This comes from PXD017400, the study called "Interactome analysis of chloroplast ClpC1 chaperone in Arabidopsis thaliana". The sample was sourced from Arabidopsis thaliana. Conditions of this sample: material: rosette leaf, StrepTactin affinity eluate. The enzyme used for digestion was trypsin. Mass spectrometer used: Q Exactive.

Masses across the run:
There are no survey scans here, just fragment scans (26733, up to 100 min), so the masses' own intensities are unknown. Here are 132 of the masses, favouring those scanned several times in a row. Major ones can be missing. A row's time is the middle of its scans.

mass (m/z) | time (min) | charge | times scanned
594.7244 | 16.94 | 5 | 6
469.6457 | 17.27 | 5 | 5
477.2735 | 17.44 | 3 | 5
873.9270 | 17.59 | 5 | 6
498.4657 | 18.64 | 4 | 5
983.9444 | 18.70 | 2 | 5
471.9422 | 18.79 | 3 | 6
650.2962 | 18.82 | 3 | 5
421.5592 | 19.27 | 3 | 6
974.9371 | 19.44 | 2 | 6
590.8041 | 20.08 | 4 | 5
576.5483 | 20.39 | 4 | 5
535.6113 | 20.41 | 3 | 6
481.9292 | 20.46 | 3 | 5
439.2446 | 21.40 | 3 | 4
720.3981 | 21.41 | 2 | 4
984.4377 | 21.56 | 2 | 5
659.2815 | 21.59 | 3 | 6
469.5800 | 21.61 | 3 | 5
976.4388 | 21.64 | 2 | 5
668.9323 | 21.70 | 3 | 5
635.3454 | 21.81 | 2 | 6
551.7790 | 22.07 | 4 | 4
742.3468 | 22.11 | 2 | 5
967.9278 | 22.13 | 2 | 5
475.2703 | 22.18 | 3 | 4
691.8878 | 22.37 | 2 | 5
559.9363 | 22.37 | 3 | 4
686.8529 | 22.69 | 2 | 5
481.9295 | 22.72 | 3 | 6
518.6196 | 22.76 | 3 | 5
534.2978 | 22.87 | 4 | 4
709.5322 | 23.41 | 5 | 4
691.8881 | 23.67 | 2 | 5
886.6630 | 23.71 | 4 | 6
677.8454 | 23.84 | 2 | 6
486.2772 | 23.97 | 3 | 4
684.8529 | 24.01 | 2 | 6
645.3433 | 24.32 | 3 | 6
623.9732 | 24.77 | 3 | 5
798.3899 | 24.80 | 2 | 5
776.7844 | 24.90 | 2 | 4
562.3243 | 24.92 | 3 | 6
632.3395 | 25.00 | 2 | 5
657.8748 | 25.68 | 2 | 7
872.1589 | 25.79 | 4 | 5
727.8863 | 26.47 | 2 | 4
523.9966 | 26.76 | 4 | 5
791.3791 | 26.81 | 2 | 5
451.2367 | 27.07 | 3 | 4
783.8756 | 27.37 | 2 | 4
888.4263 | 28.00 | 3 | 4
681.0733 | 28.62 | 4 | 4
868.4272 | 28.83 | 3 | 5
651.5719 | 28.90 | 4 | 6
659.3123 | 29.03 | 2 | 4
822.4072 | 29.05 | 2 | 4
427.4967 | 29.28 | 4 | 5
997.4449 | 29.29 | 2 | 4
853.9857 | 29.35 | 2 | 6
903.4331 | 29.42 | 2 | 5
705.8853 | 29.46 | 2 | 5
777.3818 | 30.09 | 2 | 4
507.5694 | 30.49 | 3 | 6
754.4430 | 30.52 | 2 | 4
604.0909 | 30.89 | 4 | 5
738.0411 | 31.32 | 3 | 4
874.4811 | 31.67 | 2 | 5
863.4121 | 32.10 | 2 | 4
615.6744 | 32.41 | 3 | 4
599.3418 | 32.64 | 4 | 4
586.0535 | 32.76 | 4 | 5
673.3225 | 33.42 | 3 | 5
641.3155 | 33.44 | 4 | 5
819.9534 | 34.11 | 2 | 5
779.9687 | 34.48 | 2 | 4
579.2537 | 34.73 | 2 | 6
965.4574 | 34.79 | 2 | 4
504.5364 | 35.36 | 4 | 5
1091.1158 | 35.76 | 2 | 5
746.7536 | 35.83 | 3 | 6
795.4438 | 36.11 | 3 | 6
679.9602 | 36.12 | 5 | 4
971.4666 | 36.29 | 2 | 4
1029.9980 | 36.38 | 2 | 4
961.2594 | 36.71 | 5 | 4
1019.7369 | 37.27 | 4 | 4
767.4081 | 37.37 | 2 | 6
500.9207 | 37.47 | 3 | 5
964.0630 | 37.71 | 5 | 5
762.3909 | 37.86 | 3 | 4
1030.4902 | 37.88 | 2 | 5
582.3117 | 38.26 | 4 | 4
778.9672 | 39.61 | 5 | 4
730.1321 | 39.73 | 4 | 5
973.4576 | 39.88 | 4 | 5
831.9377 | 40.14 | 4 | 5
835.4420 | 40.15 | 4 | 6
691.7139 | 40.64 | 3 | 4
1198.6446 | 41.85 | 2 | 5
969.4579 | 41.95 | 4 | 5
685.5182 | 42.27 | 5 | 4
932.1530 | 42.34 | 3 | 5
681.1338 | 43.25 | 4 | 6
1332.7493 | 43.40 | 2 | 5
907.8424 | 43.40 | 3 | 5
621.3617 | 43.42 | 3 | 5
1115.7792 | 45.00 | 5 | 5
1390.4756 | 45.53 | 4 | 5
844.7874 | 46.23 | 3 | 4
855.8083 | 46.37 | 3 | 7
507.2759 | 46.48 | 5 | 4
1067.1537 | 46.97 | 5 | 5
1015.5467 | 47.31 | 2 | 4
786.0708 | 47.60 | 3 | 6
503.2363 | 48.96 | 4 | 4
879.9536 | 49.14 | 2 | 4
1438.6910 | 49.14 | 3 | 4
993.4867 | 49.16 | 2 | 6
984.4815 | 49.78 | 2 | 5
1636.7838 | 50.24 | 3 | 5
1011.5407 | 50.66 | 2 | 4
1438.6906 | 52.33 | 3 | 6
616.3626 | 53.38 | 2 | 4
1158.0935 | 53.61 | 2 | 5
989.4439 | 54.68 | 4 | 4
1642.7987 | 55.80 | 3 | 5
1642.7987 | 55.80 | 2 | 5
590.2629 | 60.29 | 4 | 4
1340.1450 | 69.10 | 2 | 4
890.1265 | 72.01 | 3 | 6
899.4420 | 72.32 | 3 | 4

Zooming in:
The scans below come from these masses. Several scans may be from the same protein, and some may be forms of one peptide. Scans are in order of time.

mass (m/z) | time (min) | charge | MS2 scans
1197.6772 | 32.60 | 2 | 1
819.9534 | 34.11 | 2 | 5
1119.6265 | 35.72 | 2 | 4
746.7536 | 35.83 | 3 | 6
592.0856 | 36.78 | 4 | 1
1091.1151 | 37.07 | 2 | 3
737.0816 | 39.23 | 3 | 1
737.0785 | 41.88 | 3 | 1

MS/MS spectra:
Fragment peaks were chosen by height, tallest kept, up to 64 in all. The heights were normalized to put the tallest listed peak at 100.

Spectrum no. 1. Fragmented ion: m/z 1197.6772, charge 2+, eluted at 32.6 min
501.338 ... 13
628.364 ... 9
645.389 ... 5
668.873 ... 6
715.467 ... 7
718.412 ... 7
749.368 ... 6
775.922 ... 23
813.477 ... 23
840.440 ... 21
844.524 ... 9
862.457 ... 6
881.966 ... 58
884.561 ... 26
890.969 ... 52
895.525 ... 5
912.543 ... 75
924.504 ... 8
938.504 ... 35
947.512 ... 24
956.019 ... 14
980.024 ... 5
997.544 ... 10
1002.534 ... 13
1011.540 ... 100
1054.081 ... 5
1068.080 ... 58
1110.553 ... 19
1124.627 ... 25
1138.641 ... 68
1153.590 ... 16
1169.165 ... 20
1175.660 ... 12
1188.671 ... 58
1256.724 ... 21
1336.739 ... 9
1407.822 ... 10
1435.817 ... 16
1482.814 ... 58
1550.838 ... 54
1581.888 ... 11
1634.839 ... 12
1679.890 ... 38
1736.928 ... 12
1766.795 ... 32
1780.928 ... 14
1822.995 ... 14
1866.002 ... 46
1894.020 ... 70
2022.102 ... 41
Best match: RFQPVK(cam)VPEPTVDETIQILK
ID confidence: 85%
Also possible: none of these (prob. 15%)
Protein: Chaperone protein ClpC1, chloroplastic (CLPC1, Q9FI56)
Fragment matches: 501.338 y4, 628.364 b5, 668.873 b11(2+), 715.467 y6, 718.412 b12(2+), 775.922 b13(2+), 813.477 b6, 840.440 b14(2+), 844.524 y7, 881.966 b15-H2O(2+), 890.969 b15(2+), 895.525 b7-NH3, 912.543 b7, 938.504 b16-H2O(2+), 947.512 b16(2+), 1002.534 b17-H2O(2+), 1011.540 b17(2+), 1068.080 b18(2+), 1124.627 b19(2+), 1138.641 b9, 1188.671 prec-H2O(2+), 1256.724 y11, 1336.739 b11, 1407.822 a12, 1435.817 b12, 1482.814 y13, 1550.838 b13, 1581.888 y14, 1679.890 b14, 1780.928 b15, 1894.020 b16, 2022.102 b17

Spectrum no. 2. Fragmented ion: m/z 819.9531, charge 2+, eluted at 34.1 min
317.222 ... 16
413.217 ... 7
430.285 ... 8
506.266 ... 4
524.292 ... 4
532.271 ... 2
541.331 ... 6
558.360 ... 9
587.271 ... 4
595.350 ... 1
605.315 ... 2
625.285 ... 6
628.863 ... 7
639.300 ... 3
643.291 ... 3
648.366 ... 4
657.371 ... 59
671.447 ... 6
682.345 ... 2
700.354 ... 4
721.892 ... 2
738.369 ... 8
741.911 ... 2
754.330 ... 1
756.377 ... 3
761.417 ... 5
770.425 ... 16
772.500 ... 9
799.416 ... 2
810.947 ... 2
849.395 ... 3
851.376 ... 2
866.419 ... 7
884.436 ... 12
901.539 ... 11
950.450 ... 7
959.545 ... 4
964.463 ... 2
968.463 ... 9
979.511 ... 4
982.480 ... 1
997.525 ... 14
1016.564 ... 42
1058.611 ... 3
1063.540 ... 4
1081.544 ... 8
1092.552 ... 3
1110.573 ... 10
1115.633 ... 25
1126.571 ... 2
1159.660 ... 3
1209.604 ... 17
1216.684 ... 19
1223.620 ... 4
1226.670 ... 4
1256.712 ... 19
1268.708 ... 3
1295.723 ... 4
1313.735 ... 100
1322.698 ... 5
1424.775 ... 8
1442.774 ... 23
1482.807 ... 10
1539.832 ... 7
Best match: unknown

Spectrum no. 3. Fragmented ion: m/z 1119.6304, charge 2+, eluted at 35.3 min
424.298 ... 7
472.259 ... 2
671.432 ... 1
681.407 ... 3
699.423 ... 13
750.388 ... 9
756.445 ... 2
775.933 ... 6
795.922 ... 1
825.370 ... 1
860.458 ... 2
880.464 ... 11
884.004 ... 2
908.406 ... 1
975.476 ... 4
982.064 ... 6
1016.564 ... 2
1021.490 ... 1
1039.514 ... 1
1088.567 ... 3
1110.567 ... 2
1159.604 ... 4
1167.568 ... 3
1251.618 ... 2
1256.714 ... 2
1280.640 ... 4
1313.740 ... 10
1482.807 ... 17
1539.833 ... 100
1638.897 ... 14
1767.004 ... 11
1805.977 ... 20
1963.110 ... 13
Best match: FQPVKVPEPTVD(cam)ETIQILK
ID confidence: 15%
Also possible: FQPVKVPEPTVDE(cam)TIQILK (prob. 15%); none of these (prob. 70%)
Same sequence; the site is what is uncertain.
Protein: Chaperone protein ClpC1, chloroplastic (CLPC1, Q9FI56), if the peptide is right
Fragment matches, assuming the first: 472.259 b4, 671.432 a6, 681.407 b6-H2O, 699.423 b6, 860.458 b15-H2O(2+), 884.004 y15(2+), 982.064 y17(2+), 1016.564 y8, 1313.740 y11, 1539.833 y13, 1638.897 y14, 1767.004 y15, 1963.110 y17

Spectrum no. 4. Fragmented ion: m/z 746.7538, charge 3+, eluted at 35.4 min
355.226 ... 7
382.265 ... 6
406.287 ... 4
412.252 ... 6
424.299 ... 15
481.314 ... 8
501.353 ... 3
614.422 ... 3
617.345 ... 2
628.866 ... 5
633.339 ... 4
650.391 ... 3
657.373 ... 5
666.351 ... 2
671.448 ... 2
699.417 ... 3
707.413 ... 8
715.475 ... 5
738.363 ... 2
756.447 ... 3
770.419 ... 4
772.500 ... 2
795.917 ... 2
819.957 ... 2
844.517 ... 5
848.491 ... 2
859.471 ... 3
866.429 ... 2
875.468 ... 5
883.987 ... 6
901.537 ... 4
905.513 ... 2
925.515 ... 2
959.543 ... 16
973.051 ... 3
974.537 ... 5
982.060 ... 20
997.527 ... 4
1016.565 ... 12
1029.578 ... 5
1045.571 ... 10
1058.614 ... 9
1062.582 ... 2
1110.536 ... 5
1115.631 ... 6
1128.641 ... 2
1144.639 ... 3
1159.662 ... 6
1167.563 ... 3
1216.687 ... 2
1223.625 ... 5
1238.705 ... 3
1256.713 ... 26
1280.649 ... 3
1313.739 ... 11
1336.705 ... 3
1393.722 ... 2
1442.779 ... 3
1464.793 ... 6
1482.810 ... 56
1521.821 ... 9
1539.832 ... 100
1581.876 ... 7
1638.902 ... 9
Compared with scan 1, this peptide measures about 156.10 Da lighter. Shared peaks include scan 1's y6, y7 and y11.
Best match: FQPVKVPE(cam)PTVDETIQILK
ID confidence: 55%
Also possible: FQPVKVPEPTVD(cam)ETIQILK (prob. 5%); none of these (prob. 40%)
Same sequence; the site is what is uncertain.
Protein: Chaperone protein ClpC1, chloroplastic (CLPC1, Q9FI56), if the peptide is right
Fragment matches, assuming the first: 614.422 y5, 628.866 y11(2+), 699.417 b6, 707.413 internal PVKVPE(cam), 715.475 y6, 770.419 y13(2+), 819.957 y14(2+), 844.517 y7, 959.543 y8, 973.051 y17-H2O(2+), 982.060 y17(2+), 1058.614 y9, 1159.662 y10, 1238.705 y11-H2O, 1256.713 y11, 1442.779 y12, 1521.821 y13-H2O, 1539.832 y13, 1638.902 y14

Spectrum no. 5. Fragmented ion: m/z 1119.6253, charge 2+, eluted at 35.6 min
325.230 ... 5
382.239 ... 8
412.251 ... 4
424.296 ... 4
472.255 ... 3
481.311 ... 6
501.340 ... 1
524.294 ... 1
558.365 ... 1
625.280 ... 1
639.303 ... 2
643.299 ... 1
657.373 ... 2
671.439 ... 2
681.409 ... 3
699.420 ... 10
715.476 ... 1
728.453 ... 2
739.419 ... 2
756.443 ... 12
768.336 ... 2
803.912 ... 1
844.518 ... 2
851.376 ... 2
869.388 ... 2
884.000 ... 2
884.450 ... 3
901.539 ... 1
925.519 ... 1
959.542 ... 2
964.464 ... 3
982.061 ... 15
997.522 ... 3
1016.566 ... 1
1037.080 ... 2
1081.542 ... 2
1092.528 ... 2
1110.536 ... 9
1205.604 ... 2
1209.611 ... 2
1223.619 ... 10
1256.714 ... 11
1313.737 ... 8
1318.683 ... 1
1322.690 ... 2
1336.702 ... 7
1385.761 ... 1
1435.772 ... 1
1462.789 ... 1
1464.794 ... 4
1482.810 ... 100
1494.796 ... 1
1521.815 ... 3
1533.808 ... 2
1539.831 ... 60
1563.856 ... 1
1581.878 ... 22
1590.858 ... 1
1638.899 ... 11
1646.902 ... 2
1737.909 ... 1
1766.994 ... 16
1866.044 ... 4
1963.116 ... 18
Relative to scan 1, the neutral mass is about 156.10 Da lighter. Recurring here: scan 1's y4, y6, y7, y11, y13 and y14. Shifted by that mass: scan 1's b5 to 472.255 (b4 here), b6 to 657.373 (b5 here), b7 to 756.443 (b6 here), b16 to 1737.909 (b15 here).
Best match: FQPVK(cam)VPEPTVDETIQILK
ID confidence: 60%
Also possible: FQPVKVPEPTVD(cam)ETIQILK (prob. 5%); FQPVKVPEPTVDE(cam)TIQILK (prob. 5%); none of these (prob. 30%)
Same sequence; the site is what is uncertain.
Protein: Chaperone protein ClpC1, chloroplastic (CLPC1, Q9FI56), if the peptide is right
Fragment matches, assuming the first: 472.255 b4, 481.311 internal PVK(cam)V, 501.340 y4, 639.303 internal PEPTVD, 643.299 internal PTVDET, 657.373 b5, 715.476 y6, 728.453 a6, 739.419 b6-NH3, 756.443 b6, 803.912 b14-H2O(2+), 844.518 y7, 884.000 y15(2+), 959.542 y8, 982.061 y17(2+), 1037.080 y18-H2O(2+), 1256.714 y11, 1385.761 y12, 1464.794 y13-H2O, 1482.810 y13, 1563.856 y14-H2O, 1581.878 y14, 1737.909 b15, 1766.994 y15, 1963.116 y17

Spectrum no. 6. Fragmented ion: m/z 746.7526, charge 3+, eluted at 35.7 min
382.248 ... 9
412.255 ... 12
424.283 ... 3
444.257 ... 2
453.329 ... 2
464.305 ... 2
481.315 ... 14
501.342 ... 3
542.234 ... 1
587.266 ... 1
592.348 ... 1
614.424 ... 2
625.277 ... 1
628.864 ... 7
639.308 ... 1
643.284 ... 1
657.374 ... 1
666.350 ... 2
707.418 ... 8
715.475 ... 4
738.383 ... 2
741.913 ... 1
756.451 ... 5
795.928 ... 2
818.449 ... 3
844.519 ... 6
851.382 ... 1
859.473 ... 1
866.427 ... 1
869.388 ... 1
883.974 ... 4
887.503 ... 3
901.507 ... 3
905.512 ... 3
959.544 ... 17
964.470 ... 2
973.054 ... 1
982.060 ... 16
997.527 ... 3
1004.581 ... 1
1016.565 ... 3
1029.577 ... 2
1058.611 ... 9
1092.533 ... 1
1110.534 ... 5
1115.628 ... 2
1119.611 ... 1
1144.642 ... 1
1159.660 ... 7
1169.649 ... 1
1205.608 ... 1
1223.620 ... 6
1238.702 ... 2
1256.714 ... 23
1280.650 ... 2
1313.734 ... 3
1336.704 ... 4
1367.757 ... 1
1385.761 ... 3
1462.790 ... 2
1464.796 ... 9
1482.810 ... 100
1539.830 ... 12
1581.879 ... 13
Against scan 1, the neutral mass is about 156.10 Da lighter. Shared peaks include that scan's y4, y6, y7, y11, y13 and y14. Shifted by that mass: scan 1's b6 to 657.374 (b5 here).
Best match: FQPVK(cam)VPEPTVDETIQILK
ID confidence: 65%
Also possible: none of these (prob. 35%)
Protein: Chaperone protein ClpC1, chloroplastic (CLPC1, Q9FI56), if the peptide is right
Fragment matches: 382.248 internal PVK(cam), 481.315 internal PVK(cam)V, 501.342 y4, 614.424 y5, 628.864 y11(2+), 657.374 b5, 715.475 y6, 741.913 y13(2+), 844.519 y7, 959.544 y8, 973.054 y17-H2O(2+), 982.060 y17(2+), 1058.611 y9, 1159.660 y10, 1238.702 y11-H2O, 1256.714 y11, 1367.757 y12-H2O, 1385.761 y12, 1464.796 y13-H2O, 1482.810 y13, 1581.879 y14

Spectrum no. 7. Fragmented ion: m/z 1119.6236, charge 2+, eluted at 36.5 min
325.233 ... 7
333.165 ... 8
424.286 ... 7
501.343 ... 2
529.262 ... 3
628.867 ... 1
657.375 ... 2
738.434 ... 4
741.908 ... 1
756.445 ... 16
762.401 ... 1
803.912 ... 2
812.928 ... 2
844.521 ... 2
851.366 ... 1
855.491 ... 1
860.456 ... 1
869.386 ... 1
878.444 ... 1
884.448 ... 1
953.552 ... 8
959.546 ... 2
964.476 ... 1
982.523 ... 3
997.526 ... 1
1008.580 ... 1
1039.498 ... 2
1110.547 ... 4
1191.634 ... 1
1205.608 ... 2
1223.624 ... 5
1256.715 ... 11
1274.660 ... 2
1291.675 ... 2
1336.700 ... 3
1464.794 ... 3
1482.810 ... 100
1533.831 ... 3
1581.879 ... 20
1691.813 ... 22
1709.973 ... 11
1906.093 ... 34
Compared with scan 1, this peptide measures about 156.11 Da lighter. Shared peaks include that scan's y4, y7, y11, y13 and y14. Moved by the same mass, divided by the ion's charge: that scan's b6 to 657.375 (b5 here), b7 to 756.445 (b6 here), b14(2+) to 762.401 (b13(2+) here), b15(2+) to 812.928 (b14(2+) here).
Best match: (cam)-FQPVKVPEPTVDETIQILK
ID confidence: 70%
Also possible: none of these (prob. 30%)
Protein: Chaperone protein ClpC1, chloroplastic (CLPC1, Q9FI56), if the peptide is right
Fragment matches: 501.343 y4, 628.867 y11(2+), 657.375 b5, 738.434 b6-H2O, 741.908 y13(2+), 756.445 b6, 762.401 b13(2+), 803.912 b14-H2O(2+), 812.928 b14(2+), 844.521 y7, 855.491 y15(2+), 860.456 b15-H2O(2+), 953.552 y17(2+), 959.546 y8, 1008.580 y18-H2O(2+), 1256.715 y11, 1464.794 y13-H2O, 1482.810 y13, 1581.879 y14, 1709.973 y15, 1906.093 y17

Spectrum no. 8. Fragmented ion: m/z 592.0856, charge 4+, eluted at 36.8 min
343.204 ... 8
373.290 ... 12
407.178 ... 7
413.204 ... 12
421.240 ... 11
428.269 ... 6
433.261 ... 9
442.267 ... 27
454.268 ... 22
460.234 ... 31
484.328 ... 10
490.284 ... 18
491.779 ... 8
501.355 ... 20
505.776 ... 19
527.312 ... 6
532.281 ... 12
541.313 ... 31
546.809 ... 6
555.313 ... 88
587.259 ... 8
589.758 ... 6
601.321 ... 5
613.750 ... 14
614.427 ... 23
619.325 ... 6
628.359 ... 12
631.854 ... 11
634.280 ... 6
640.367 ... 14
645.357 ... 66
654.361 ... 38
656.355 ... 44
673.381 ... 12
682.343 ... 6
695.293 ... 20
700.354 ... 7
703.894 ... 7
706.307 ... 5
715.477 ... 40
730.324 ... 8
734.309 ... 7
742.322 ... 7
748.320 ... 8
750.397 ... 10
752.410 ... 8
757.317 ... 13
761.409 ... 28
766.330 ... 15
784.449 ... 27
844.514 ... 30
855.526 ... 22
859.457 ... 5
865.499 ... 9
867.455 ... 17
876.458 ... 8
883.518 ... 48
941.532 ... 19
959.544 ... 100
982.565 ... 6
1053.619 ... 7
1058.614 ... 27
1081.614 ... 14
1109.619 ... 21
Relative to scan 1, the neutral mass is about 29.03 Da lighter. Shared peaks include that scan's y6 and y7. Moved by the same mass, divided by the ion's charge: scan 1's b6 to 784.449, b7 to 883.518, b9 to 1109.619, b11(2+) to 654.361, b12(2+) to 703.894.
Best match: (fo)-RFQPVKVPEPTVDETIQILK
ID confidence: 65%
Also possible: none of these (prob. 35%)
Protein: Chaperone protein ClpC1, chloroplastic (CLPC1, Q9FI56), if the peptide is right
Fragment matches: 413.204 internal PTVD, 433.261 b7-H2O(2+), 442.267 b7(2+), 454.268 internal KVPE, 460.234 b3, 555.313 b9(2+), 614.427 y5, 628.359 a5, 645.357 b11-H2O(2+), 654.361 b11(2+), 656.355 b5, 703.894 b12(2+), 715.477 y6, 752.410 b13-H2O(2+), 761.409 b13(2+), 784.449 b6, 844.514 y7, 855.526 a7, 865.499 b7-H2O, 867.455 b15-H2O(2+), 876.458 b15(2+), 883.518 b7, 941.532 y8-H2O, 959.544 y8, 1058.614 y9, 1081.614 a9, 1109.619 b9

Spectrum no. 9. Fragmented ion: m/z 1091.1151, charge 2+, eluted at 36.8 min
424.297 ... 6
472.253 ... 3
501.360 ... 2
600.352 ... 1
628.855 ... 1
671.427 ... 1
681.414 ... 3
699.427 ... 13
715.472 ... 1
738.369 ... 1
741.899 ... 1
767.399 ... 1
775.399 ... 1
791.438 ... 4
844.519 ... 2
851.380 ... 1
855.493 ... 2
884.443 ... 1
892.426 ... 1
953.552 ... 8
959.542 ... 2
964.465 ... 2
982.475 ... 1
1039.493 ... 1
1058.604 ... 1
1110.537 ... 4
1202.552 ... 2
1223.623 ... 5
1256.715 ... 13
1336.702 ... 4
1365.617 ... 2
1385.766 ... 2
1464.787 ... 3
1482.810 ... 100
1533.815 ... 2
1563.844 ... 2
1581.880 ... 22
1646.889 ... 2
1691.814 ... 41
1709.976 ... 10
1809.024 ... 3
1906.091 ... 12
Relative to scan 1, this peptide measures about 213.12 Da lighter. The peaks in common include scan 1's y6, y7, y11, y13 and y14. Shifted by that mass: that scan's b6 to 600.352 (b5 here), b7 to 699.427 (b6 here).
Best match: FQPVKVPEPTVDETIQILK
ID confidence: 99%
Also possible: none
Protein: Chaperone protein ClpC1, chloroplastic (CLPC1, Q9FI56)
Fragment matches: 472.253 b4, 600.352 b5, 628.855 y11(2+), 671.427 a6, 681.414 b6-H2O, 699.427 b6, 715.472 y6, 741.899 y13(2+), 775.399 b14-H2O(2+), 791.438 y14(2+), 844.519 y7, 855.493 y15(2+), 953.552 y17(2+), 959.542 y8, 1058.604 y9, 1256.715 y11, 1385.766 y12, 1464.787 y13-H2O, 1482.810 y13, 1563.844 y14-H2O, 1581.880 y14, 1709.976 y15, 1809.024 y16, 1906.091 y17

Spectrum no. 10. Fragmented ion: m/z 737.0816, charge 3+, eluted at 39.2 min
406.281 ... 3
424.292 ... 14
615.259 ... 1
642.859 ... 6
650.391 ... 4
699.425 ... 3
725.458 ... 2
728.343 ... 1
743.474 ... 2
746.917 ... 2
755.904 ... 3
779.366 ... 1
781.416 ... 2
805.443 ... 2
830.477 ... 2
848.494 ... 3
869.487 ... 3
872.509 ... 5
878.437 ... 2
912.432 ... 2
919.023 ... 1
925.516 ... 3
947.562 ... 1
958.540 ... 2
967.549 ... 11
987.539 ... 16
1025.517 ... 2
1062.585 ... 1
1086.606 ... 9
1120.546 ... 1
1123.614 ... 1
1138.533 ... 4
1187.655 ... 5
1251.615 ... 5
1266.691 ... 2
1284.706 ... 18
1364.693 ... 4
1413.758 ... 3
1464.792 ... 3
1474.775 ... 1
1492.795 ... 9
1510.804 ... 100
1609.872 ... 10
Against scan 9, the neutral mass is about 28.01 Da heavier. The peaks in common include scan 9's b6. Shifted by that mass: that scan's y6 to 743.474, y7 to 872.509, y8 to 987.539, y9 to 1086.606, y11 to 1284.706.
Best match: FQPVKVPEPTVDET(fo)IQILK
ID confidence: 85%
Also possible: none of these (prob. 15%)
Protein: Chaperone protein ClpC1, chloroplastic (CLPC1, Q9FI56)
Fragment matches: 424.292 internal PVKV, 642.859 y11(2+), 650.391 internal PVKVPE, 699.425 b6, 725.458 y6-H2O, 743.474 y6, 755.904 y13(2+), 805.443 y14(2+), 869.487 y15(2+), 872.509 y7, 919.023 y16(2+), 925.516 b8, 958.540 y17-H2O(2+), 967.549 y17(2+), 987.539 y8, 1086.606 y9, 1123.614 b10, 1187.655 y10, 1266.691 y11-H2O, 1284.706 y11, 1413.758 y12, 1492.795 y13-H2O, 1510.804 y13, 1609.872 y14

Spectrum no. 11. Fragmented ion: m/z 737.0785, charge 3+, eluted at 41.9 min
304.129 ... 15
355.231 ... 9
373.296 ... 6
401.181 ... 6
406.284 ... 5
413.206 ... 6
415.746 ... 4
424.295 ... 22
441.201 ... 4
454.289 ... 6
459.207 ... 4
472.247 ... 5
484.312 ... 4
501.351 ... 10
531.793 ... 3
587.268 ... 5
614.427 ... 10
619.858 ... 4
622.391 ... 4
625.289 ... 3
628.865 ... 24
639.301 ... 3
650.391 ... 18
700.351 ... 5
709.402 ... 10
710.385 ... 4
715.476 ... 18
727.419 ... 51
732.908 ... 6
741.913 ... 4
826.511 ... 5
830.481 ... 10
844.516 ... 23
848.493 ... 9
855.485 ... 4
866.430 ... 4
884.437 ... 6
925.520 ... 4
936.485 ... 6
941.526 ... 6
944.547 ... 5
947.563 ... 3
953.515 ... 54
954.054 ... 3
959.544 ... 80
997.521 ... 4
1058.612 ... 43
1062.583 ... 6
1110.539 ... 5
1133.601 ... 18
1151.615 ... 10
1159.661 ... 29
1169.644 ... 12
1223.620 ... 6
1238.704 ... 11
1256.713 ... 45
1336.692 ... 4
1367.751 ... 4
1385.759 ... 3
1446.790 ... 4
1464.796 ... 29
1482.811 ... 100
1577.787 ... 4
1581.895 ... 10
Compared with scan 9, the neutral mass is about 28.00 Da heavier. The peaks in common include that scan's y9, y11, y11(2+), y12, y13, y13(2+), y14 and y15(2+). Moved by the same mass: that scan's b6 to 727.419.
Best match: (fo)-FQPVKVPEPTVDETIQILK
ID confidence: 85%
Also possible: none of these (prob. 15%)
Protein: Chaperone protein ClpC1, chloroplastic (CLPC1, Q9FI56)
Fragment matches: 304.129 b2, 401.181 b3, 413.206 internal PTVD, 424.295 internal PVKV, 459.207 internal DETI, 484.312 y4-NH3, 614.427 y5, 619.858 y11-H2O(2+), 628.865 y11(2+), 639.301 internal PEPTVD, 650.391 internal PVKVPE, 709.402 b6-H2O, 710.385 b6-NH3, 715.476 y6, 727.419 b6, 732.908 y13-H2O(2+), 741.913 y13(2+), 826.511 y7-H2O, 844.516 y7, 855.485 y15(2+), 925.520 a8, 936.485 b8-NH3, 941.526 y8-H2O, 944.547 y17-H2O(2+), 953.515 b8, 959.544 y8, 1058.612 y9, 1133.601 b10-H2O, 1151.615 b10, 1159.661 y10, 1238.704 y11-H2O, 1256.713 y11, 1367.751 y12-H2O, 1385.759 y12, 1464.796 y13-H2O, 1482.811 y13, 1577.787 b14-H2O, 1581.895 y14

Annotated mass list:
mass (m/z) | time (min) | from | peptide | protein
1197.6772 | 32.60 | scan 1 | RFQPVK(cam)VPEPTVDETIQILK | CLPC1
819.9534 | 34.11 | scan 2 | unassigned | -
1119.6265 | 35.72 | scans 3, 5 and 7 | (cam)-FQPVKVPEPTVDETIQILK (uncertain) | CLPC1, if the peptide is right
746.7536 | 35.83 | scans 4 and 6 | FQPVK(cam)VPEPTVDETIQILK (uncertain) | CLPC1, if the peptide is right
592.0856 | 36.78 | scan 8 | (fo)-RFQPVKVPEPTVDETIQILK (uncertain) | CLPC1, if the peptide is right
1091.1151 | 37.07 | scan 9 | FQPVKVPEPTVDETIQILK | CLPC1
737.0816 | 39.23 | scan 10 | FQPVKVPEPTVDET(fo)IQILK | CLPC1
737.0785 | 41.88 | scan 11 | (fo)-FQPVKVPEPTVDETIQILK | CLPC1

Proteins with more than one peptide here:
- Scans 1, 9, 10 and 11: 2 peptides of Chaperone protein ClpC1, chloroplastic (CLPC1, Q9FI56). These scans cover residues 427-446 of its 929 residues. Scans 3, 4, 5, 6, 7 and 8 may belong here too.